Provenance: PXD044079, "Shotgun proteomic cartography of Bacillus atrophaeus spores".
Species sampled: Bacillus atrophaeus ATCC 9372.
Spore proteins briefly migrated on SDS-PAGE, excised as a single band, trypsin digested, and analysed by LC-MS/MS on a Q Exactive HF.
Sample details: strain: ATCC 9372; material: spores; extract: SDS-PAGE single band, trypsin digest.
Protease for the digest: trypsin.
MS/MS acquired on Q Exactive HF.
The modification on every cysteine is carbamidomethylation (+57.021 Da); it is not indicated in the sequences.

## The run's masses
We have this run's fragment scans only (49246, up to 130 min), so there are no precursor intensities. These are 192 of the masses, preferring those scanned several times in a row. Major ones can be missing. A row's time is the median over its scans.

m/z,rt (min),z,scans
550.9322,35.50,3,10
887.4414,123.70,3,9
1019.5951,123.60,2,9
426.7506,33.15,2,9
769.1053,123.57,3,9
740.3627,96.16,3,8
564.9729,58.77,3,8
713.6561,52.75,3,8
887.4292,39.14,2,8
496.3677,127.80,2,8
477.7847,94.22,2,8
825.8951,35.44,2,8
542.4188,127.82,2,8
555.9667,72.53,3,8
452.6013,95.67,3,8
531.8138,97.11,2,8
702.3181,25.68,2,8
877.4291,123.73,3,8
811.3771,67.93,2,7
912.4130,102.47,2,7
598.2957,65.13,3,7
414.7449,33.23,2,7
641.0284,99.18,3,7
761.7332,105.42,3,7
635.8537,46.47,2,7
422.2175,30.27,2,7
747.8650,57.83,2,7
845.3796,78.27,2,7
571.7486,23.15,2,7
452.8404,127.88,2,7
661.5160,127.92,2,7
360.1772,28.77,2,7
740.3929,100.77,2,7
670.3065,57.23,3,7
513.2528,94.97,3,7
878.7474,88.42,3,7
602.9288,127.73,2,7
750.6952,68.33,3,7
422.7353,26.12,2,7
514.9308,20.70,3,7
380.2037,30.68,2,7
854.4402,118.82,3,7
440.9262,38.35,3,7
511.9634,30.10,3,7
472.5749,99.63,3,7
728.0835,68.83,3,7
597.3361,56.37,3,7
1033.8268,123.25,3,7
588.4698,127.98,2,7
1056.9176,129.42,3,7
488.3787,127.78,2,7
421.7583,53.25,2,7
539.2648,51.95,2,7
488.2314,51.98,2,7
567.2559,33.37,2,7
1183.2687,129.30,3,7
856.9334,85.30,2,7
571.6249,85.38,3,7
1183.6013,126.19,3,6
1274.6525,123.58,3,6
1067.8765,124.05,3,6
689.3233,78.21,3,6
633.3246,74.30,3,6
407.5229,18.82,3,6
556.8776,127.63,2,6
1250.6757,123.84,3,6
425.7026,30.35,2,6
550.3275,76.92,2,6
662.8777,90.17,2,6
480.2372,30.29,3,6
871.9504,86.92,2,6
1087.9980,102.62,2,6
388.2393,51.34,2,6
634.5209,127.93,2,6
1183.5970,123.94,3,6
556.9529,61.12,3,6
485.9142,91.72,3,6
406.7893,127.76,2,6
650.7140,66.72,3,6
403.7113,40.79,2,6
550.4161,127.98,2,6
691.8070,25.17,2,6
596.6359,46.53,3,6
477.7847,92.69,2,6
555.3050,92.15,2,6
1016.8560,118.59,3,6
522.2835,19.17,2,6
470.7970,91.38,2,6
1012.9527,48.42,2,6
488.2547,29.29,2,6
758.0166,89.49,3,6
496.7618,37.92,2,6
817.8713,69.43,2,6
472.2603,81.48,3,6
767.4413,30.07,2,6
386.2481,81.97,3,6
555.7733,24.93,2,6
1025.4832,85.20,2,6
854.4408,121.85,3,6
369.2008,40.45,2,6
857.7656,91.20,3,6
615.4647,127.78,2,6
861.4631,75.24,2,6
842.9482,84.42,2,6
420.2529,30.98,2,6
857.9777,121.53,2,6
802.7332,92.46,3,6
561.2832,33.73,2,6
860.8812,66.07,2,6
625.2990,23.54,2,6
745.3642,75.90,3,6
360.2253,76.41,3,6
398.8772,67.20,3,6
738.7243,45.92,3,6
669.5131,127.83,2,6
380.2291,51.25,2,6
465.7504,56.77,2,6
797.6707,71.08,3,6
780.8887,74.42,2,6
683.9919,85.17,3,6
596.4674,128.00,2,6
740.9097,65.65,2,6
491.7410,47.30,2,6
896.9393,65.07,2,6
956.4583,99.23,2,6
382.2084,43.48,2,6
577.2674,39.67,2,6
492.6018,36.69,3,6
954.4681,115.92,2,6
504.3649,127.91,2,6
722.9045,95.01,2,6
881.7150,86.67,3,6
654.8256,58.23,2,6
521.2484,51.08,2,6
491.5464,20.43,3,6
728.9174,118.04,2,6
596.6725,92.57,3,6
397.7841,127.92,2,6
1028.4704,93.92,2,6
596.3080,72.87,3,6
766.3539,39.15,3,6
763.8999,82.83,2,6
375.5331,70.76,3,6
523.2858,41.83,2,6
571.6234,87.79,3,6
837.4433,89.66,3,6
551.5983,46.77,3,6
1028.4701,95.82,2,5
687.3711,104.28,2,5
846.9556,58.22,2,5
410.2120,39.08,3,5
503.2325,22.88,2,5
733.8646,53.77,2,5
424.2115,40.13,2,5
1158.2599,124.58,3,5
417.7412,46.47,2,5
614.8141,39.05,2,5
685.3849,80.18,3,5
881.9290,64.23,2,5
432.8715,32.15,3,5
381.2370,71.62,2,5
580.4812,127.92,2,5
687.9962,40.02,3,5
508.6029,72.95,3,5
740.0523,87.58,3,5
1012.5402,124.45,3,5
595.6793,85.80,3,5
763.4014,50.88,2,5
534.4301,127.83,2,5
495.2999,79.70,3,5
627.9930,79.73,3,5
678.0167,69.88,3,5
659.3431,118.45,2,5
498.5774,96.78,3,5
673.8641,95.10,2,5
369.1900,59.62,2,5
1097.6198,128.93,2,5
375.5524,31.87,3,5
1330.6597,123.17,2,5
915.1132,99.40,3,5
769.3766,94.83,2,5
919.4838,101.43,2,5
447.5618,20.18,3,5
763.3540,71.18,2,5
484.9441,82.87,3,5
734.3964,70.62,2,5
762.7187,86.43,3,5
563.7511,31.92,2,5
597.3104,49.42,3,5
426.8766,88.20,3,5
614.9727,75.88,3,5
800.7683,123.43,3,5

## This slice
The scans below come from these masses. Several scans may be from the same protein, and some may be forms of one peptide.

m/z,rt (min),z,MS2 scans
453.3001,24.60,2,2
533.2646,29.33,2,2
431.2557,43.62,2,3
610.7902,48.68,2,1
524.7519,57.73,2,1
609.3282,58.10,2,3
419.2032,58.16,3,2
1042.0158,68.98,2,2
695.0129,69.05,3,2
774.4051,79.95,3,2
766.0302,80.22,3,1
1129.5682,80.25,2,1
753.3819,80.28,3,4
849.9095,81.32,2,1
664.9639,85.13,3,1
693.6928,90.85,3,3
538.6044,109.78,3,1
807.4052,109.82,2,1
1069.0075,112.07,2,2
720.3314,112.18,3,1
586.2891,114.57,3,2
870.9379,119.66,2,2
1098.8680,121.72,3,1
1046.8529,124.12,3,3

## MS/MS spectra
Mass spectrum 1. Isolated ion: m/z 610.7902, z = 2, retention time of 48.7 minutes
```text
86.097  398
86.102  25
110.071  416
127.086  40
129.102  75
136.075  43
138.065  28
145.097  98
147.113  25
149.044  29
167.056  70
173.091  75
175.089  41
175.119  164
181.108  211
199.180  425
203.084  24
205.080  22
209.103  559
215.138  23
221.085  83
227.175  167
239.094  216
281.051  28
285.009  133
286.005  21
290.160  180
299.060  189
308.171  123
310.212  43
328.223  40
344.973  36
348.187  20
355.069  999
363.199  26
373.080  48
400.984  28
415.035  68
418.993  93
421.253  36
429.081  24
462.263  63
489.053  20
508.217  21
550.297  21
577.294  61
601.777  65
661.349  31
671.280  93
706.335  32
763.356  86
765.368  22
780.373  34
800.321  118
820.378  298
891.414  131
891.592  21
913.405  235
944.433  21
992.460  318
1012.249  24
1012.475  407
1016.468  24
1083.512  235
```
Proposed peptides: {"HAVIEYMSDR": 0.99}
Protein: Glycerol-3-phosphate dehydrogenase (BATR1942_02250, A0ABM5LUL1)
Fragment assignments: 86.097 -> imm(L/I) | 110.071 -> imm(H) | 136.075 -> imm(Y) | 175.119 -> y(1) | 181.108 -> a(2) | 209.103 -> b(2) | 290.160 -> b(3)-H2O | 308.171 -> b(3) | 421.253 -> b(4) | 508.217 -> y(4) | 550.297 -> b(5) | 601.777 -> p-H2O^2+ | 671.280 -> y(5) | 800.321 -> y(6) | 913.405 -> y(7) | 1012.475 -> y(8) | 1083.512 -> y(9)

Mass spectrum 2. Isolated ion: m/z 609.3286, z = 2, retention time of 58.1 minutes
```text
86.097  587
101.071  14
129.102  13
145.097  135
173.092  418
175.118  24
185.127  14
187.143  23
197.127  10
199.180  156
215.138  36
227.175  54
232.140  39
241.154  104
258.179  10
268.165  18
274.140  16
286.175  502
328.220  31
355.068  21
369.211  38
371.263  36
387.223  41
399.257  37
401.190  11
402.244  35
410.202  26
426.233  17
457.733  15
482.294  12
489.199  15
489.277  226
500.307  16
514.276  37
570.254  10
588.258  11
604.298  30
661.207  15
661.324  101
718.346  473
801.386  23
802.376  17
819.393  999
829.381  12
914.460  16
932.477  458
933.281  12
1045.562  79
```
Proposed peptides: {"TAIITGGDSGIGR": 0.99}
Protein: Oxidoreductase (BATR1942_02850, A0ABM5LUI0)
Fragment assignments: 86.097 -> imm(L/I) | 145.097 -> a(2) | 173.092 -> b(2) | 175.118 -> y(1) | 185.127 -> internal AI | 187.143 -> internal IT-CO | 197.127 -> internal IT-H2O | 199.180 -> internal II-CO | 215.138 -> internal IT | 227.175 -> internal II | 232.140 -> y(2) | 258.179 -> a(3) | 268.165 -> b(3)-H2O | 286.175 -> b(3) | 328.220 -> internal IIT | 371.263 -> a(4) | 399.257 -> b(4) | 401.190 -> y(9)-H2O^2+ | 402.244 -> y(4) | 410.202 -> y(9)^2+ | 457.733 -> y(10)-H2O^2+ | 482.294 -> b(5)-H2O | 489.277 -> y(5) | 500.307 -> b(5) | 514.276 -> y(11)-H2O^2+ | 604.298 -> y(6) | 661.324 -> y(7) | 718.346 -> y(8) | 801.386 -> y(9)-H2O | 819.393 -> y(9) | 914.460 -> y(10)-H2O | 932.477 -> y(10) | 1045.562 -> y(11)

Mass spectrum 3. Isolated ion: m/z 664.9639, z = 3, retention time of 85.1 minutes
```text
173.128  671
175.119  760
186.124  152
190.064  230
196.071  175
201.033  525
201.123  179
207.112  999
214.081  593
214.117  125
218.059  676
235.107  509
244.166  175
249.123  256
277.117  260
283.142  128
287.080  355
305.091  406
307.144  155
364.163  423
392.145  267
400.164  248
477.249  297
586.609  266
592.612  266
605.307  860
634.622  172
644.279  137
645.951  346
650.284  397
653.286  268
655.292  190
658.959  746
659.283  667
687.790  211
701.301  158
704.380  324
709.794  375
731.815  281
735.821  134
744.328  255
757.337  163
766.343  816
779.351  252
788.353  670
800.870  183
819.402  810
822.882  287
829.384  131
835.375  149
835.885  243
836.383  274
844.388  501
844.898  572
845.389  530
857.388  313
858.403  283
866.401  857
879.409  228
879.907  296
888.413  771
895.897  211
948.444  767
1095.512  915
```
Proposed peptides: no reliable match

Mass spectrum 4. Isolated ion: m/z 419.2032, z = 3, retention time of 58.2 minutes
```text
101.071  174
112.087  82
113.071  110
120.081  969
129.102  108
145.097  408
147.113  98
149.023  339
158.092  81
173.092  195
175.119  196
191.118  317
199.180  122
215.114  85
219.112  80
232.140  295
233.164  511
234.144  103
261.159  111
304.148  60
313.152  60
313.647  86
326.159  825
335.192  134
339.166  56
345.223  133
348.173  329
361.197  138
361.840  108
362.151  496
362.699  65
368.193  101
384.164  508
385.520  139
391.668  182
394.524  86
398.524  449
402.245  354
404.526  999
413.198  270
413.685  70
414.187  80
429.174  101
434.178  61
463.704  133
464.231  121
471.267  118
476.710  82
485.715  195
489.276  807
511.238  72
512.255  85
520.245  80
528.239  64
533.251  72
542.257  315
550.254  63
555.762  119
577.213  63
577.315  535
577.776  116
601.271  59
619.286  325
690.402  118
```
Relative to scan 2, the neutral mass is about 37.95 Da heavier. Recurring here: scan 2's b(2), y(1), y(2), y(4) and y(5). Moved by the same mass, divided by the ion's charge: scan 2's y(9)^2+ to 429.174.
Proposed peptides: {"TAIITGGDSGIGR with a calcium ion in place of two protons (+37.947 Da) (unlocalised)": 0.90}
Protein: Oxidoreductase (BATR1942_02850, A0ABM5LUI0)
Fragment assignments: 112.087 -> imm(R-NH3) | 145.097 -> a(2) | 158.092 -> y(1)-NH3 | 173.092 -> b(2) | 175.119 -> y(1) | 215.114 -> y(2)-NH3 | 232.140 -> y(2) | 345.223 -> y(3) | 361.840 -> y(11)^3+ | 385.520 -> y(12)^3+ | 402.245 -> y(4) | 413.198 -> p-H2O^3+ | 429.174 -> y(9)^2+ | 471.267 -> y(5)-H2O | 476.710 -> y(10)-H2O^2+ | 485.715 -> y(10)^2+ | 489.276 -> y(5) | 533.251 -> y(11)-H2O^2+ | 542.257 -> y(11)^2+ | 577.776 -> y(12)^2+

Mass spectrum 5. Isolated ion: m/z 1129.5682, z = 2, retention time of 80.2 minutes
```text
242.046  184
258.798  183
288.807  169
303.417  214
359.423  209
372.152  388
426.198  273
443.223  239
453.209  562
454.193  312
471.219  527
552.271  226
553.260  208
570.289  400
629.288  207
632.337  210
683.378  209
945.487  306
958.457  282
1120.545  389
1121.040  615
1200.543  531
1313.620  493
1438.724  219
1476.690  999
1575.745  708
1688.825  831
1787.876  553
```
Proposed peptides: {"EGANVVIVYLNEHKDAEETK": 0.90}
Protein: Oxidoreductase (BATR1942_02850, A0ABM5LUI0)
Fragment assignments: 372.152 -> b(4) | 443.223 -> a(5) | 453.209 -> b(5)-H2O | 454.193 -> b(5)-NH3 | 471.219 -> b(5) | 552.271 -> b(6)-H2O | 553.260 -> b(6)-NH3 | 570.289 -> b(6) | 683.378 -> b(7) | 945.487 -> b(9) | 1120.545 -> p-H2O^2+ | 1121.040 -> p-NH3^2+ | 1200.543 -> y(10) | 1313.620 -> y(11) | 1438.724 -> b(13) | 1476.690 -> y(12) | 1575.745 -> y(13) | 1688.825 -> y(14) | 1787.876 -> y(15)

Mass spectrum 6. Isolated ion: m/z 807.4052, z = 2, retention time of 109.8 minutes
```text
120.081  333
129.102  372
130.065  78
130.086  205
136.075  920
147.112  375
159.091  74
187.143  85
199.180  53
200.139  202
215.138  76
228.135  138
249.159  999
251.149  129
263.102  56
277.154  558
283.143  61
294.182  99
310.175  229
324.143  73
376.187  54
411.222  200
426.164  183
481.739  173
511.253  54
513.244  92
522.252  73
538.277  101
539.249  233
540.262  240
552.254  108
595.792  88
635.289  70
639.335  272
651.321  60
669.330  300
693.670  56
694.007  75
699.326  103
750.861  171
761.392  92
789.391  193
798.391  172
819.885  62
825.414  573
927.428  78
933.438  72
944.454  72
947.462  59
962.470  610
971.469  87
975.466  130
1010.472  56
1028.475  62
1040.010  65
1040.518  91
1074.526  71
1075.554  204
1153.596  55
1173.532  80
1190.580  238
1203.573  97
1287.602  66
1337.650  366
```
Proposed peptides: {"LYFDIHWVETYK": 0.99}
Protein: Glycerol-3-phosphate dehydrogenase (BATR1942_02250, A0ABM5LUL1)
Fragment assignments: 120.081 -> imm(F) | 129.102 -> y(1)-H2O | 130.086 -> y(1)-NH3 | 136.075 -> imm(Y) | 147.112 -> y(1) | 159.091 -> imm(W) | 249.159 -> a(2) | 251.149 -> internal IH | 263.102 -> internal FD | 277.154 -> b(2) | 310.175 -> y(2) | 324.143 -> internal HW | 376.187 -> internal FDI | 411.222 -> y(3) | 426.164 -> internal YFD | 481.739 -> y(7)^2+ | 511.253 -> a(4) | 513.244 -> internal FDIH | 522.252 -> y(4)-H2O | 538.277 -> y(8)^2+ | 539.249 -> b(4) | 540.262 -> y(4) | 552.254 -> internal DIHW | 595.792 -> y(9)^2+ | 639.335 -> y(5) | 669.330 -> y(10)^2+ | 750.861 -> y(11)^2+ | 761.392 -> a(6) | 789.391 -> b(6) | 798.391 -> p-H2O^2+ | 825.414 -> y(6) | 944.454 -> y(7)-H2O | 962.470 -> y(7) | 975.466 -> b(7) | 1075.554 -> y(8) | 1190.580 -> y(9) | 1203.573 -> b(9) | 1337.650 -> y(10)

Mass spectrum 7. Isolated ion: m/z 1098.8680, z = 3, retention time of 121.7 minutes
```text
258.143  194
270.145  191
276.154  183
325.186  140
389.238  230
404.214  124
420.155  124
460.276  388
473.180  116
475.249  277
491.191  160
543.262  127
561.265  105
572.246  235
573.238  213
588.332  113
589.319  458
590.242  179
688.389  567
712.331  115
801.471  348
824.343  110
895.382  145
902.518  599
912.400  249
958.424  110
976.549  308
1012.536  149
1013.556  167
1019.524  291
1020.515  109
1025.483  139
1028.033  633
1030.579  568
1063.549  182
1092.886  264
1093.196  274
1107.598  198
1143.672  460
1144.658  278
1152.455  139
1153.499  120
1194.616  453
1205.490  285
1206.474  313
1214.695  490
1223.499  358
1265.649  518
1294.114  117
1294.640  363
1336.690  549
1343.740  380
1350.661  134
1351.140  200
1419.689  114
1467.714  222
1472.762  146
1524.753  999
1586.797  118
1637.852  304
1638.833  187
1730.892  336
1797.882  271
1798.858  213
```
Proposed peptides: {"QMPVHILAEAAYSIEEEMAATPADFFVRR with an M+2 precursor": 0.40, "Q(deam)MPVHILAEAAYSIEEEMAATPADFFVRR with an M+1 precursor": 0.20}
Protein: Glycerol-3-phosphate dehydrogenase (BATR1942_02250, A0ABM5LUL1), if the peptide is right
Fragment assignments, assuming the first: 1019.524 -> b(9) | 1294.114 -> y(23)^2+ | 1350.661 -> y(24)^2+

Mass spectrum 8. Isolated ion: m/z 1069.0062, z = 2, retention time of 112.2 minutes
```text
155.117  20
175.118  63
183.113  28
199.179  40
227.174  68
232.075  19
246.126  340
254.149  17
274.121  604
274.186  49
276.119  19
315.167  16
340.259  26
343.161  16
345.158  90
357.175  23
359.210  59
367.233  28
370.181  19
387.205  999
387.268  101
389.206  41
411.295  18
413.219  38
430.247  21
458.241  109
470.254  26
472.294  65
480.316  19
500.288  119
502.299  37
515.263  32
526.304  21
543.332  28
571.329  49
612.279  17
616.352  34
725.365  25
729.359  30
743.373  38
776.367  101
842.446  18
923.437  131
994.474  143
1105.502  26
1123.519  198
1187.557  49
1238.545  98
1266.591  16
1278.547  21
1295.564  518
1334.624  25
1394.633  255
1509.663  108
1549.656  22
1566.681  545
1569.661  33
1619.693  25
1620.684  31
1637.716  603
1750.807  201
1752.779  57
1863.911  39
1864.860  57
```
Proposed peptides: {"CLLIAGDVGDEAFCNDIVR": 0.99}
Protein: Oxidoreductase (BATR1942_02850, A0ABM5LUI0)
Fragment assignments: 175.118 -> y(1) | 199.179 -> internal LL-CO | 227.174 -> internal LL | 246.126 -> a(2) | 274.121 -> b(2) | 274.186 -> y(2) | 340.259 -> internal LLI | 343.161 -> internal NDI | 357.175 -> internal IAGD | 359.210 -> a(3) | 387.205 -> b(3) | 387.268 -> y(3) | 411.295 -> internal LLIA | 472.294 -> a(4) | 500.288 -> b(4) | 502.299 -> y(4) | 543.332 -> a(5) | 571.329 -> b(5) | 725.365 -> b(7)-H2O | 743.373 -> b(7) | 776.367 -> y(6) | 842.446 -> b(8) | 923.437 -> y(7) | 994.474 -> y(8) | 1105.502 -> y(9)-H2O | 1123.519 -> y(9) | 1238.545 -> y(10) | 1278.547 -> y(11)-NH3 | 1295.564 -> y(11) | 1394.633 -> y(12) | 1509.663 -> y(13) | 1549.656 -> y(14)-NH3 | 1566.681 -> y(14) | 1619.693 -> y(15)-H2O | 1620.684 -> y(15)-NH3 | 1637.716 -> y(15) | 1750.807 -> y(16)

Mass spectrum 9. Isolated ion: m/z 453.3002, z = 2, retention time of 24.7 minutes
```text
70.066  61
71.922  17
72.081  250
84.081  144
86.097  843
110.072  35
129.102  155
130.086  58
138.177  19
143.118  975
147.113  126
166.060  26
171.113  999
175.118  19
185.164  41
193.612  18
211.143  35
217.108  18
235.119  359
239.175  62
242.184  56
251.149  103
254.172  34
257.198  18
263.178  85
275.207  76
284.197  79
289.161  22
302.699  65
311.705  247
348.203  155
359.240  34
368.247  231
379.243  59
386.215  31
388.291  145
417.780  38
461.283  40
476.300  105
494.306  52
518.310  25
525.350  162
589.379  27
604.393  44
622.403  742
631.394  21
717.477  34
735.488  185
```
Proposed peptides: {"AVLPHLKK": 0.99}
Protein: Oxidoreductase (BATR1942_02850, A0ABM5LUI0)
Fragment assignments: 70.066 -> imm(P) | 72.081 -> imm(V) | 84.081 -> imm(K-NH3) | 86.097 -> imm(L/I) | 110.072 -> imm(H) | 129.102 -> y(1)-H2O | 130.086 -> y(1)-NH3 | 143.118 -> a(2) | 147.113 -> y(1) | 171.113 -> b(2) | 211.143 -> internal LP | 235.119 -> internal PH | 242.184 -> internal LK | 251.149 -> internal HL | 257.198 -> y(2)-H2O | 263.178 -> y(4)^2+ | 275.207 -> y(2) | 284.197 -> b(3) | 311.705 -> y(5)^2+ | 348.203 -> internal LPH | 368.247 -> y(6)^2+ | 379.243 -> internal HLK | 388.291 -> y(3) | 417.780 -> y(7)^2+ | 461.283 -> internal LPHL | 476.300 -> internal PHLK | 518.310 -> b(5) | 525.350 -> y(4) | 622.403 -> y(5) | 631.394 -> b(6) | 735.488 -> y(6)

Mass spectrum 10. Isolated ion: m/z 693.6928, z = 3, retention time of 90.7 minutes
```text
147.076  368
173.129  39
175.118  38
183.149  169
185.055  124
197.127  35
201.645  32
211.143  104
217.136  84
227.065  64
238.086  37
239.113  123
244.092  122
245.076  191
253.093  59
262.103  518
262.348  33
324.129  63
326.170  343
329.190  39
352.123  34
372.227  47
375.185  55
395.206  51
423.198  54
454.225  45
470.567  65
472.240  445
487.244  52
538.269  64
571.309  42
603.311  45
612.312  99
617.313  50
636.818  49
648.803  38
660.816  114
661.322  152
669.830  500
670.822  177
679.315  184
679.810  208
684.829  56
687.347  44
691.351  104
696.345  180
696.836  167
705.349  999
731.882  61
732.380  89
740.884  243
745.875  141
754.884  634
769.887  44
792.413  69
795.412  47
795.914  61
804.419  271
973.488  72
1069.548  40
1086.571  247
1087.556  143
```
Proposed peptides: {"HTQHLNELLHDAVVPLDQ": 0.99}
Protein: Glycerol-3-phosphate dehydrogenase (BATR1942_02250, A0ABM5LUL1)
Fragment assignments: 147.076 -> y(1) | 183.149 -> internal PL-CO | 197.127 -> internal VP | 211.143 -> internal PL | 239.113 -> b(2) | 244.092 -> y(2)-H2O | 245.076 -> y(2)-NH3 | 253.093 -> internal HD | 262.103 -> y(2) | 324.129 -> internal HDA | 326.170 -> internal PLD | 375.185 -> y(3) | 423.198 -> internal HDAV | 454.225 -> y(4)-H2O | 472.240 -> y(4) | 487.244 -> b(8)^2+ | 571.309 -> y(5) | 603.311 -> b(10)-H2O^2+ | 612.312 -> b(10)^2+ | 617.313 -> b(5) | 660.816 -> b(11)-H2O^2+ | 661.322 -> b(11)-NH3^2+ | 669.830 -> b(11)^2+ | 696.345 -> b(12)-H2O^2+ | 696.836 -> b(12)-NH3^2+ | 705.349 -> b(12)^2+ | 731.882 -> y(13)^2+ | 732.380 -> y(13)^2+ isotope | 745.875 -> b(13)-H2O^2+ | 754.884 -> b(13)^2+ | 795.412 -> b(14)-H2O^2+ | 795.914 -> b(14)-NH3^2+ | 804.419 -> b(14)^2+ | 973.488 -> b(8) | 1069.548 -> b(9)-NH3 | 1086.571 -> b(9)

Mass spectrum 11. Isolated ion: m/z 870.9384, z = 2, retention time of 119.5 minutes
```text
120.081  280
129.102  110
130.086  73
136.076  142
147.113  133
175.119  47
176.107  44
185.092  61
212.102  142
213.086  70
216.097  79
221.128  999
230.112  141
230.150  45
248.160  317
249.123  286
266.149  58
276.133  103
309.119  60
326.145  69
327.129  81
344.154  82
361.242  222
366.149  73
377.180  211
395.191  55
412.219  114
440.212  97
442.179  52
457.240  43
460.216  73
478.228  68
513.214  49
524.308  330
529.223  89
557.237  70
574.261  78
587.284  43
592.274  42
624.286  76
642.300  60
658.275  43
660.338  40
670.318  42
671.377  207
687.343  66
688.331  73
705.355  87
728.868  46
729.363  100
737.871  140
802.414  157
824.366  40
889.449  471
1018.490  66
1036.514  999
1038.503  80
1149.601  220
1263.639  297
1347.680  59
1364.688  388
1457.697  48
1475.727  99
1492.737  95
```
Proposed peptides: {"TFQTNIFSMFYLTK": 0.99}
Protein: Oxidoreductase (BATR1942_02850, A0ABM5LUI0)
Fragment assignments: 120.081 -> imm(F) | 129.102 -> y(1)-H2O | 130.086 -> y(1)-NH3 | 136.076 -> imm(Y) | 147.113 -> y(1) | 212.102 -> internal QT-H2O | 216.097 -> internal TN | 221.128 -> a(2) | 230.112 -> internal QT | 230.150 -> y(2)-H2O | 248.160 -> y(2) | 249.123 -> b(2) | 276.133 -> internal FQ | 326.145 -> internal QTN-H2O | 344.154 -> internal QTN | 361.242 -> y(3) | 366.149 -> internal FSM | 377.180 -> b(3) | 442.179 -> internal MFY | 457.240 -> internal QTNI | 460.216 -> b(4)-H2O | 478.228 -> b(4) | 513.214 -> internal FSMF | 524.308 -> y(4) | 574.261 -> b(5)-H2O | 592.274 -> b(5) | 671.377 -> y(5) | 687.343 -> b(6)-H2O | 688.331 -> b(6)-NH3 | 705.355 -> b(6) | 737.871 -> y(12)-H2O^2+ | 802.414 -> y(6) | 889.449 -> y(7) | 1036.514 -> y(8) | 1149.601 -> y(9) | 1263.639 -> y(10) | 1364.688 -> y(11) | 1492.737 -> y(12)

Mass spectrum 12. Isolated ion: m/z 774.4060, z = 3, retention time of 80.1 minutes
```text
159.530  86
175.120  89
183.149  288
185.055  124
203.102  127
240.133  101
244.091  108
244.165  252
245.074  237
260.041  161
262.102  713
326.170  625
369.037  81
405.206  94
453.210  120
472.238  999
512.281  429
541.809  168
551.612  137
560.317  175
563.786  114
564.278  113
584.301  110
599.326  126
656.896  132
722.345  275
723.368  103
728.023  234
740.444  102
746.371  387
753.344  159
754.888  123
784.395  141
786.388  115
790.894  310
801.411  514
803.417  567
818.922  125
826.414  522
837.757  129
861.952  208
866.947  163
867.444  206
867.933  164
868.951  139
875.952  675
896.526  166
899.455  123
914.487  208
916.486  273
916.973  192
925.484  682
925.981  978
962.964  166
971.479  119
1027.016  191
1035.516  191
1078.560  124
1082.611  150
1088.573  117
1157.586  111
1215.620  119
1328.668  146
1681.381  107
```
Against scan 10, this peptide measures about 242.14 Da heavier. The peaks in common include that scan's y(2) and y(4). Moved by the same mass, divided by the ion's charge: scan 10's b(8) to 1215.620 (b(10) here), b(11)^2+ to 790.894 (b(13)^2+ here), b(12)^2+ to 826.414 (b(14)^2+ here), b(13)^2+ to 875.952 (b(15)^2+ here), b(14)^2+ to 925.484 (b(16)^2+ here).
Proposed peptides: {"NKHTQHLNELLHDAVVPLDQ": 0.90}
Protein: Glycerol-3-phosphate dehydrogenase (BATR1942_02250, A0ABM5LUL1)
Fragment assignments: 244.091 -> y(2)-H2O | 245.074 -> y(2)-NH3 | 262.102 -> y(2) | 326.170 -> internal PLD | 472.238 -> y(4) | 723.368 -> y(13)-NH3^2+ | 746.371 -> b(6) | 790.894 -> b(13)^2+ | 826.414 -> b(14)^2+ | 866.947 -> b(15)-H2O^2+ | 867.444 -> b(15)-NH3^2+ | 875.952 -> b(15)^2+ | 916.486 -> b(16)-H2O^2+ | 916.973 -> b(16)-NH3^2+ | 925.484 -> b(16)^2+ | 925.981 -> b(16)^2+ isotope | 1088.573 -> y(10)-H2O | 1215.620 -> b(10)

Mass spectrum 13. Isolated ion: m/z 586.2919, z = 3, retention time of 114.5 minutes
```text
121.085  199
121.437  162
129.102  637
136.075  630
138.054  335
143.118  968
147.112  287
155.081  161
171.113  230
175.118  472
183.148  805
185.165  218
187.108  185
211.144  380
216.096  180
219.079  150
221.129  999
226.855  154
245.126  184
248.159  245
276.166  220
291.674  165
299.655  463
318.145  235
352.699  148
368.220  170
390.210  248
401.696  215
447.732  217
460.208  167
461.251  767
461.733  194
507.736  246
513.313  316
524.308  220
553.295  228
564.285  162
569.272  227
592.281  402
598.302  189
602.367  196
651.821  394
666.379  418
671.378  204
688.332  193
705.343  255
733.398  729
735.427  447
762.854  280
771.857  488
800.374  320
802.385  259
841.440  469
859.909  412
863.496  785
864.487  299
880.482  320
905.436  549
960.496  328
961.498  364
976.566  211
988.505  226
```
Relative to scan 11, this peptide measures about 15.99 Da heavier. Recurring here: that scan's b(5), b(6), y(1), y(2), y(4) and y(5). Shifted by that mass: scan 11's y(7) to 905.436.
Proposed peptides: {"TFQTNIFSM(ox)FYLTK": 0.99}
Protein: Oxidoreductase (BATR1942_02850, A0ABM5LUI0)
Fragment assignments: 129.102 -> y(1)-H2O | 136.075 -> imm(Y) | 147.112 -> y(1) | 221.129 -> a(2) | 248.159 -> y(2) | 524.308 -> y(4) | 592.281 -> b(5) | 671.378 -> y(5) | 688.332 -> b(6)-NH3 | 705.343 -> b(6) | 841.440 -> y(7)-CH4SO | 905.436 -> y(7) | 988.505 -> y(8)-CH4SO

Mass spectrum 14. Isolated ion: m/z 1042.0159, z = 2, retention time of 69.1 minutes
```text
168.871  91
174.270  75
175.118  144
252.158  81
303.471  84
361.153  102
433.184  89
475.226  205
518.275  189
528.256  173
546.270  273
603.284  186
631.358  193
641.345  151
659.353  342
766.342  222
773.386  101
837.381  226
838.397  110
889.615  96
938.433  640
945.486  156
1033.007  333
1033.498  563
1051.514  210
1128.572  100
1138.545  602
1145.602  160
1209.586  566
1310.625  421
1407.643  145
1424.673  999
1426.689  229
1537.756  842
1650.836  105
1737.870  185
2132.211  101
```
Proposed peptides: {"KGCSIINTASITAYQGNER": 0.99}
Protein: Oxidoreductase (BATR1942_02850, A0ABM5LUI0)
Fragment assignments: 175.118 -> y(1) | 361.153 -> internal CSI | 433.184 -> b(4) | 475.226 -> y(4) | 518.275 -> a(5) | 528.256 -> b(5)-H2O | 546.270 -> b(5) | 603.284 -> y(5) | 631.358 -> a(6) | 641.345 -> b(6)-H2O | 659.353 -> b(6) | 766.342 -> y(6) | 773.386 -> b(7) | 837.381 -> y(7) | 938.433 -> y(8) | 945.486 -> b(9) | 1033.007 -> p-H2O^2+ | 1033.498 -> p-NH3^2+ | 1051.514 -> y(9) | 1128.572 -> b(11)-NH3 | 1138.545 -> y(10) | 1145.602 -> b(11) | 1209.586 -> y(11) | 1310.625 -> y(12) | 1407.643 -> y(13)-NH3 | 1424.673 -> y(13) | 1537.756 -> y(14) | 1650.836 -> y(15) | 1737.870 -> y(16)

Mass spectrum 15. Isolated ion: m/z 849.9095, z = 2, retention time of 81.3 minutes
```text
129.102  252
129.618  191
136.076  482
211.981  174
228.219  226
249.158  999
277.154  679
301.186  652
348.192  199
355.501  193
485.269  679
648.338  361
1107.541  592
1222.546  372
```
Proposed peptides: {"IYAEDPNTFYPSPGK": 0.90}
Protein: biotin carboxylase (BATR1942_07175, A0ABM5LXE7)
Fragment assignments: 129.102 -> y(1)-H2O | 136.076 -> imm(Y) | 249.158 -> a(2) | 277.154 -> b(2) | 301.186 -> y(3) | 348.192 -> b(3) | 485.269 -> y(5) | 648.338 -> y(6) | 1107.541 -> y(10)

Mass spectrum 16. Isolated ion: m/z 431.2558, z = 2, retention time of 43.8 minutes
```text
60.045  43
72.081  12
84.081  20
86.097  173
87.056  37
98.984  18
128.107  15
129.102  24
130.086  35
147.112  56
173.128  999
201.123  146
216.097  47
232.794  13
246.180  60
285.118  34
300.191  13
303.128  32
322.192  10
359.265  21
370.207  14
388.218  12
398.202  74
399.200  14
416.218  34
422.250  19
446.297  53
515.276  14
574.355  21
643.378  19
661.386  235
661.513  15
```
Proposed peptides: {"SLSQSLVK": 0.99}
Protein: Oxidoreductase (BATR1942_02850, A0ABM5LUI0)
Fragment assignments: 60.045 -> a(1) | 72.081 -> imm(V) | 84.081 -> imm(K-NH3) | 86.097 -> imm(L/I) | 129.102 -> y(1)-H2O | 130.086 -> y(1)-NH3 | 147.112 -> y(1) | 173.128 -> a(2) | 201.123 -> b(2) | 216.097 -> internal SQ | 246.180 -> y(2) | 285.118 -> internal SQS-H2O | 300.191 -> internal SLV | 303.128 -> internal SQS | 322.192 -> y(6)-H2O^2+ | 359.265 -> y(3) | 388.218 -> a(4) | 398.202 -> b(4)-H2O | 416.218 -> b(4) | 422.250 -> p-H2O^2+ | 446.297 -> y(4) | 574.355 -> y(5) | 643.378 -> y(6)-H2O | 661.386 -> y(6)

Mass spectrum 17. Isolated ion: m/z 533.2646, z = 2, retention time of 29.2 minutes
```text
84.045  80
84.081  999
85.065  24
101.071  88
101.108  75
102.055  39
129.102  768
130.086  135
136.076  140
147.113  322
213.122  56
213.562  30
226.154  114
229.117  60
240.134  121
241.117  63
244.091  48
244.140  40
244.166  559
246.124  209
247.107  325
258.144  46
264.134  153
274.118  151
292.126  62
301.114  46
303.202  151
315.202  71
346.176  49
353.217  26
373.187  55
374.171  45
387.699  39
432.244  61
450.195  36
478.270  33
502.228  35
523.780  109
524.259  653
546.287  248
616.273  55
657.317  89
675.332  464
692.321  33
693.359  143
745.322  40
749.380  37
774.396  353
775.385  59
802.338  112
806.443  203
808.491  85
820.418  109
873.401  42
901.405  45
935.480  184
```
Proposed peptides: {"QYVENEGVK": 0.99}
Protein: Oxidoreductase (BATR1942_02850, A0ABM5LUI0)
Fragment assignments: 84.045 -> imm(E-H2O) | 84.081 -> imm(K-NH3) | 101.071 -> a(1) | 101.108 -> imm(K) | 102.055 -> imm(E) | 129.102 -> y(1)-H2O | 130.086 -> y(1)-NH3 | 136.076 -> imm(Y) | 147.113 -> y(1) | 229.117 -> internal VE | 244.091 -> internal EN | 264.134 -> a(2) | 274.118 -> b(2)-H2O | 292.126 -> b(2) | 301.114 -> internal NEG | 303.202 -> y(3) | 373.187 -> b(3)-H2O | 374.171 -> b(3)-NH3 | 387.699 -> y(7)^2+ | 432.244 -> y(4) | 502.228 -> b(4)-H2O | 524.259 -> p-H2O^2+ | 546.287 -> y(5) | 616.273 -> b(5)-H2O | 657.317 -> y(6)-H2O | 675.332 -> y(6) | 745.322 -> b(6)-H2O | 774.396 -> y(7) | 802.338 -> b(7)-H2O | 901.405 -> b(8)-H2O
Probably co-isolated: KELSQYAPK (2+, m/z 532.29): 244.166 -> y(2) | 258.144 -> b(2) | 315.202 -> y(3) | 693.359 -> y(6) | 749.380 -> b(6) | 806.443 -> y(7) | 820.418 -> b(7) | 935.480 -> y(8)

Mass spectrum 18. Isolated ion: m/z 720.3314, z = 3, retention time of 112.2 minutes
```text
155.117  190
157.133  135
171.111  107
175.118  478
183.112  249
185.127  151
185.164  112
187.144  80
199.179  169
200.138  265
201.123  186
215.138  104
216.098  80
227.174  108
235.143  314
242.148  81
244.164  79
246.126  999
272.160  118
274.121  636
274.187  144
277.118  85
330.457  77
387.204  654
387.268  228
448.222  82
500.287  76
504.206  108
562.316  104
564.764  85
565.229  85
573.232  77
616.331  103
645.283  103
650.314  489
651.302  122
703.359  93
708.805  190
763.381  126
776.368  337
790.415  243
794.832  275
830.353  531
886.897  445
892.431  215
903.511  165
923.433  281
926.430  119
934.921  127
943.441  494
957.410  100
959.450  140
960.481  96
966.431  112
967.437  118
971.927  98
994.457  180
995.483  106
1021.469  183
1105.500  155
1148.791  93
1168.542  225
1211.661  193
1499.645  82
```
Compared with scan 8, this peptide measures about 21.97 Da heavier. Recurring here: that scan's b(3), b(4), y(1), y(2), y(3), y(6), y(7) and y(8).
Proposed peptides: {"CLLIAGDVGDEAFCNDIVR with a sodium ion in place of a proton (+21.982 Da); the site is not settled": 0.90}
Protein: Oxidoreductase (BATR1942_02850, A0ABM5LUI0)
Fragment assignments: 157.133 -> internal IA-CO | 175.118 -> y(1) | 185.127 -> internal IA | 199.179 -> internal LL-CO | 227.174 -> internal LL | 242.148 -> internal IAG | 246.126 -> a(2) | 274.121 -> b(2) | 274.187 -> y(2) | 387.204 -> b(3) | 387.268 -> y(3) | 500.287 -> b(4) | 616.331 -> y(5) | 708.805 -> y(12)^2+ | 776.368 -> y(6) | 794.832 -> y(14)^2+ | 830.353 -> y(15)^2+ | 886.897 -> y(16)^2+ | 923.433 -> y(7) | 934.921 -> y(17)-NH3^2+ | 943.441 -> y(17)^2+ | 994.457 -> y(8) | 1105.500 -> y(9)-H2O

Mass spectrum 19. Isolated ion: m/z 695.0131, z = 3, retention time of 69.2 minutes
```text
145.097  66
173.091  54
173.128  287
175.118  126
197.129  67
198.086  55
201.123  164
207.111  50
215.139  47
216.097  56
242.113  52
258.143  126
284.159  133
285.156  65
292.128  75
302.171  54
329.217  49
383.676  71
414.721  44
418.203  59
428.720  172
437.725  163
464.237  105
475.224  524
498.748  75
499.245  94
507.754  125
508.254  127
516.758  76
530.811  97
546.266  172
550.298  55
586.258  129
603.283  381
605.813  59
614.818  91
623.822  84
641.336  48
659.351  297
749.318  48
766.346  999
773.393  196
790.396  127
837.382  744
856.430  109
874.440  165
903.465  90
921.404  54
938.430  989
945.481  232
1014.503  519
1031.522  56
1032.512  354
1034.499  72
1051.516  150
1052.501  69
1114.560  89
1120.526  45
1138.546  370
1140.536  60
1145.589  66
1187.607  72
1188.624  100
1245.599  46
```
The same neutral mass as scan 14, at another charge and at about the same time. Recurring here: scan 14's y(1), y(4), y(5), y(6), y(7), y(8), y(9) and y(10).
Proposed peptides: {"KGCSIINTASITAYQGNER": 0.99}
Protein: Oxidoreductase (BATR1942_02850, A0ABM5LUI0)
Fragment assignments: 145.097 -> internal TA-CO | 173.091 -> internal TA | 173.128 -> internal SI-CO | 175.118 -> y(1) | 197.129 -> internal IT-H2O | 198.086 -> internal NT-H2O | 201.123 -> internal SI | 215.139 -> internal IT | 216.097 -> internal NT | 284.159 -> internal SIT-H2O | 292.128 -> internal YQ | 302.171 -> internal SIT | 383.676 -> y(6)^2+ | 418.203 -> y(3) | 428.720 -> b(8)-H2O^2+ | 437.725 -> b(8)^2+ | 464.237 -> b(9)-H2O^2+ | 475.224 -> y(4) | 507.754 -> b(10)-H2O^2+ | 508.254 -> b(10)-H2O^2+ isotope | 516.758 -> b(10)^2+ | 546.266 -> b(5) | 586.258 -> y(5)-NH3 | 603.283 -> y(5) | 614.818 -> b(12)-H2O^2+ | 623.822 -> b(12)^2+ | 641.336 -> b(6)-H2O | 659.351 -> b(6) | 749.318 -> y(6)-NH3 | 766.346 -> y(6) | 773.393 -> b(7) | 837.382 -> y(7) | 856.430 -> b(8)-H2O | 874.440 -> b(8) | 921.404 -> y(8)-NH3 | 938.430 -> y(8) | 945.481 -> b(9) | 1014.503 -> b(10)-H2O | 1032.512 -> b(10) | 1051.516 -> y(9) | 1120.526 -> y(10)-H2O | 1138.546 -> y(10) | 1145.589 -> b(11)

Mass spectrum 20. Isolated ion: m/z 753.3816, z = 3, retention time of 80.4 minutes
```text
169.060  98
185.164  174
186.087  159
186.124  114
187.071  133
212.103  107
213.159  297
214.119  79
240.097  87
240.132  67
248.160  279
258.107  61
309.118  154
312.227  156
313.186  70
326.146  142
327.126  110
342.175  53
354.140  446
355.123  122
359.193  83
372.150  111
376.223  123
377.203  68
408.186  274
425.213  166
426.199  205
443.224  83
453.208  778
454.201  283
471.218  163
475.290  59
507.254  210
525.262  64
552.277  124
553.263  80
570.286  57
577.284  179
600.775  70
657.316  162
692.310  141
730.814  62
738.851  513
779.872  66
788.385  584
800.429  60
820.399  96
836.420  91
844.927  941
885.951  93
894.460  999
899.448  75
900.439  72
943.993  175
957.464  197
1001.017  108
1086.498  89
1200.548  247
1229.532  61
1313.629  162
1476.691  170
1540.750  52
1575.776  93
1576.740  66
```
The same neutral mass as scan 5, in a different charge state and at about the same time. Shared peaks include scan 5's b(4), b(5), b(6), y(10), y(11), y(12) and y(13).
Proposed peptides: {"EGANVVIVYLNEHKDAEETK": 0.99}
Protein: Oxidoreductase (BATR1942_02850, A0ABM5LUI0)
Fragment assignments: 169.060 -> b(2)-H2O | 185.164 -> internal VI-CO | 186.087 -> internal AN | 186.124 -> internal NV-CO | 187.071 -> b(2) | 213.159 -> internal VI | 214.119 -> internal NV | 240.097 -> b(3)-H2O | 248.160 -> y(2) | 258.107 -> b(3) | 312.227 -> internal VVI | 313.186 -> internal NVV | 342.175 -> internal GANV | 354.140 -> b(4)-H2O | 355.123 -> b(4)-NH3 | 359.193 -> y(3)-H2O | 372.150 -> b(4) | 376.223 -> internal IVY | 377.203 -> y(3) | 443.224 -> a(5) | 453.208 -> b(5)-H2O | 471.218 -> b(5) | 475.290 -> internal VIVY | 552.277 -> b(6)-H2O | 553.263 -> b(6)-NH3 | 570.286 -> b(6) | 577.284 -> y(5) | 600.775 -> y(10)^2+ | 657.316 -> y(11)^2+ | 692.310 -> y(6) | 738.851 -> y(12)^2+ | 779.872 -> y(13)-NH3^2+ | 788.385 -> y(13)^2+ | 820.399 -> y(7) | 836.420 -> y(14)-NH3^2+ | 844.927 -> y(14)^2+ | 885.951 -> y(15)-NH3^2+ | 894.460 -> y(15)^2+ | 943.993 -> y(16)^2+ | 957.464 -> y(8) | 1001.017 -> y(17)^2+ | 1086.498 -> y(9) | 1200.548 -> y(10) | 1313.629 -> y(11) | 1476.691 -> y(12) | 1575.776 -> y(13)

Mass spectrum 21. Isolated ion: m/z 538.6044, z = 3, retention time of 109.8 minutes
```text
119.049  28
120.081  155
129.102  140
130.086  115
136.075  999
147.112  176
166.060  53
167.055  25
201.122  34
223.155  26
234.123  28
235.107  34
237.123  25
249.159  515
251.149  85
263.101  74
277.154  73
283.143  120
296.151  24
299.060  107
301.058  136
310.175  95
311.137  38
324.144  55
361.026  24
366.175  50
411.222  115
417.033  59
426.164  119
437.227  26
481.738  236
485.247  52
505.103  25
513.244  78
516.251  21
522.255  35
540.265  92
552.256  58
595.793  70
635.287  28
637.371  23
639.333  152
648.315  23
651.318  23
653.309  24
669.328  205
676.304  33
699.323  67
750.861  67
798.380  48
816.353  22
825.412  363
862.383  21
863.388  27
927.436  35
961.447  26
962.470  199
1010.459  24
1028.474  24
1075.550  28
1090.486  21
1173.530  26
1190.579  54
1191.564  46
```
The same neutral mass as scan 6, in a different charge state and at about the same time. Shared peaks include that scan's y(6), y(7), y(7)^2+, y(8), y(9), y(9)^2+, y(10)^2+ and y(11)^2+.
Proposed peptides: {"LYFDIHWVETYK": 0.99}
Protein: Glycerol-3-phosphate dehydrogenase (BATR1942_02250, A0ABM5LUL1)
Fragment assignments: 120.081 -> imm(F) | 129.102 -> y(1)-H2O | 130.086 -> y(1)-NH3 | 136.075 -> imm(Y) | 147.112 -> y(1) | 223.155 -> internal IH-CO | 235.107 -> internal FD-CO | 249.159 -> a(2) | 251.149 -> internal IH | 263.101 -> internal FD | 277.154 -> b(2) | 283.143 -> internal YF-CO | 296.151 -> internal HW-CO | 310.175 -> y(2) | 311.137 -> internal YF | 324.144 -> internal HW | 366.175 -> internal DIH | 411.222 -> y(3) | 426.164 -> internal YFD | 437.227 -> internal IHW | 481.738 -> y(7)^2+ | 513.244 -> internal FDIH | 522.255 -> y(4)-H2O | 540.265 -> y(4) | 552.256 -> internal DIHW | 595.793 -> y(9)^2+ | 639.333 -> y(5) | 669.328 -> y(10)^2+ | 750.861 -> y(11)^2+ | 825.412 -> y(6) | 962.470 -> y(7) | 1075.550 -> y(8) | 1190.579 -> y(9)

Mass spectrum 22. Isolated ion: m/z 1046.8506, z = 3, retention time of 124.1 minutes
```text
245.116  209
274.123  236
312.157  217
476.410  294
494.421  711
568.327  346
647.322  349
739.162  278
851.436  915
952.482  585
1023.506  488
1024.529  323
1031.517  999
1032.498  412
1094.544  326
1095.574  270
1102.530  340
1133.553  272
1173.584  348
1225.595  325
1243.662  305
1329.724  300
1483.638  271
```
Proposed peptides: {"QMPVHILAEAAYSIEEEMAATPADFFVR with an M+2 precursor": 0.60}
Protein: Glycerol-3-phosphate dehydrogenase (BATR1942_02250, A0ABM5LUL1), if the peptide is right
Fragment assignments: 568.327 -> y(4) | 851.436 -> y(7) | 952.482 -> y(8) | 1023.506 -> y(9) | 1094.544 -> y(10) | 1225.595 -> y(11)

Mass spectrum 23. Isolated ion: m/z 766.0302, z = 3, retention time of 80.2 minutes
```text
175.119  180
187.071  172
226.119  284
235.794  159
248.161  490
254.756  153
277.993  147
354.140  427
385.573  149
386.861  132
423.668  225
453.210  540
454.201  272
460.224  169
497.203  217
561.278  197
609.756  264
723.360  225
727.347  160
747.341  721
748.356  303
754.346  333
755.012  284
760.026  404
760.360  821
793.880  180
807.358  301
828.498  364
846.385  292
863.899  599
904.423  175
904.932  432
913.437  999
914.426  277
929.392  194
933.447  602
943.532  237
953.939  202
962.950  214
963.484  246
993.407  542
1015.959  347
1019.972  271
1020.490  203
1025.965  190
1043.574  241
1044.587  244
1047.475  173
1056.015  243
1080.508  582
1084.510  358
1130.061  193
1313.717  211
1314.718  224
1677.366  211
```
Proposed peptides: {"EGANVVIVYLNEHKDAEETK with a calcium ion in place of two protons (+37.947 Da); the site is not settled": 0.40}
Protein: Oxidoreductase (BATR1942_02850, A0ABM5LUI0), if the peptide is right
Fragment assignments: 187.071 -> b(2) | 248.161 -> y(2) | 354.140 -> b(4)-H2O | 453.210 -> b(5)-H2O | 760.026 -> p-H2O^3+ | 760.360 -> p-NH3^3+ | 793.880 -> b(14)-H2O^2+ | 807.358 -> y(13)^2+ | 863.899 -> y(14)^2+ | 904.423 -> y(15)-H2O^2+ | 904.932 -> y(15)-NH3^2+ | 913.437 -> y(15)^2+ | 1015.959 -> b(18)-H2O^2+

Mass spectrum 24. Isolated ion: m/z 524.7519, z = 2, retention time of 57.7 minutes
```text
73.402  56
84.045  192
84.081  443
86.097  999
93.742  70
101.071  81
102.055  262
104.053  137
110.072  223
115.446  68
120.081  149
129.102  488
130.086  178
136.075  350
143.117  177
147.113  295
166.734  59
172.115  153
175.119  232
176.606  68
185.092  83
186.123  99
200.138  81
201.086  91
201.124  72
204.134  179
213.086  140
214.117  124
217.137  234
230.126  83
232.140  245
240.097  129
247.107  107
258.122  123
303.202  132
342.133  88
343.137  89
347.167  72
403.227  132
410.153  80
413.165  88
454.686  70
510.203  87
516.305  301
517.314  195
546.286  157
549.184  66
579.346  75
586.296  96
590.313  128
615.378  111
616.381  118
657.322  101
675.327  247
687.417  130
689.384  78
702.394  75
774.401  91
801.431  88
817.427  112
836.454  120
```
Against scan 17, this peptide measures about 17.03 Da lighter. Recurring here: that scan's y(1), y(3), y(5), y(6) and y(7).
Proposed peptides: {"(pyro)-QYVENEGVK": 0.98}
Protein: Oxidoreductase (BATR1942_02850, A0ABM5LUI0)
Fragment assignments: 84.045 -> a(1) | 84.081 -> imm(K-NH3) | 101.071 -> imm(Q) | 102.055 -> imm(E) | 129.102 -> y(1)-H2O | 130.086 -> y(1)-NH3 | 136.075 -> imm(Y) | 147.113 -> y(1) | 247.107 -> a(2) | 303.202 -> y(3) | 546.286 -> y(5) | 657.322 -> y(6)-H2O | 675.327 -> y(6) | 774.401 -> y(7)

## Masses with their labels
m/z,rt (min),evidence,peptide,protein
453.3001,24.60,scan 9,AVLPHLKK,Oxidoreductase (A0ABM5LUI0)
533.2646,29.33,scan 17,QYVENEGVK,Oxidoreductase (A0ABM5LUI0)
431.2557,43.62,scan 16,SLSQSLVK,Oxidoreductase (A0ABM5LUI0)
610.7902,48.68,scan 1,HAVIEYMSDR,Glycerol-3-phosphate dehydrogenase (A0ABM5LUL1)
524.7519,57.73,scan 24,(pyro)-QYVENEGVK,Oxidoreductase (A0ABM5LUI0)
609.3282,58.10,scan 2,TAIITGGDSGIGR,Oxidoreductase (A0ABM5LUI0)
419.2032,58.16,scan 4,TAIITGGDSGIGR + a calcium ion in place of two protons (+37.947 Da) (site open),Oxidoreductase (A0ABM5LUI0)
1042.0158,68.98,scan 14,KGCSIINTASITAYQGNER,Oxidoreductase (A0ABM5LUI0)
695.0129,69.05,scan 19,KGCSIINTASITAYQGNER,Oxidoreductase (A0ABM5LUI0)
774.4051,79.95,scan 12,NKHTQHLNELLHDAVVPLDQ,Glycerol-3-phosphate dehydrogenase (A0ABM5LUL1)
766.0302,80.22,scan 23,"EGANVVIVYLNEHKDAEETK, carrying a calcium ion in place of two protons (+37.947 Da) at an undetermined site (only a guess)","Oxidoreductase (A0ABM5LUI0), if the peptide is right"
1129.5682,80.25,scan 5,EGANVVIVYLNEHKDAEETK,Oxidoreductase (A0ABM5LUI0)
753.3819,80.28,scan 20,EGANVVIVYLNEHKDAEETK,Oxidoreductase (A0ABM5LUI0)
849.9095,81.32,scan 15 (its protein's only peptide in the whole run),IYAEDPNTFYPSPGK,biotin carboxylase (A0ABM5LXE7) (rests on one peptide)
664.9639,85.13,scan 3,unknown,-
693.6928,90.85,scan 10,HTQHLNELLHDAVVPLDQ,Glycerol-3-phosphate dehydrogenase (A0ABM5LUL1)
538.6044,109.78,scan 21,LYFDIHWVETYK,Glycerol-3-phosphate dehydrogenase (A0ABM5LUL1)
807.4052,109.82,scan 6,LYFDIHWVETYK,Glycerol-3-phosphate dehydrogenase (A0ABM5LUL1)
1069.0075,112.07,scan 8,CLLIAGDVGDEAFCNDIVR,Oxidoreductase (A0ABM5LUI0)
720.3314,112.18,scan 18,CLLIAGDVGDEAFCNDIVR with a sodium ion in place of a proton (+21.982 Da) (unlocalised),Oxidoreductase (A0ABM5LUI0)
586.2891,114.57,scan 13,TFQTNIFSM(ox)FYLTK,Oxidoreductase (A0ABM5LUI0)
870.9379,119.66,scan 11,TFQTNIFSMFYLTK,Oxidoreductase (A0ABM5LUI0)
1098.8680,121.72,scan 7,QMPVHILAEAAYSIEEEMAATPADFFVRR with an M+2 precursor (only a guess),"Glycerol-3-phosphate dehydrogenase (A0ABM5LUL1), if the peptide is right"
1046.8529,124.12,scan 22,QMPVHILAEAAYSIEEEMAATPADFFVR with an M+2 precursor (uncertain),"Glycerol-3-phosphate dehydrogenase (A0ABM5LUL1), if the peptide is right"

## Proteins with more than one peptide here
- Scans 1, 6, 10, 12 and 21: 4 peptides of Glycerol-3-phosphate dehydrogenase (BATR1942_02250, A0ABM5LUL1). These scans cover residues 505-526 and 535-554 of its 554 residues. Scans 7 and 22 may belong here too.
- Scans 2, 4, 5, 8, 9, 11, 13, 14, 16, 17, 18, 19, 20 and 24: 8 peptides of Oxidoreductase (BATR1942_02850, A0ABM5LUI0). These scans cover residues 43-55, 64-111, 147-186 and 203-210 of its 285 residues. Scan 23 may belong here too.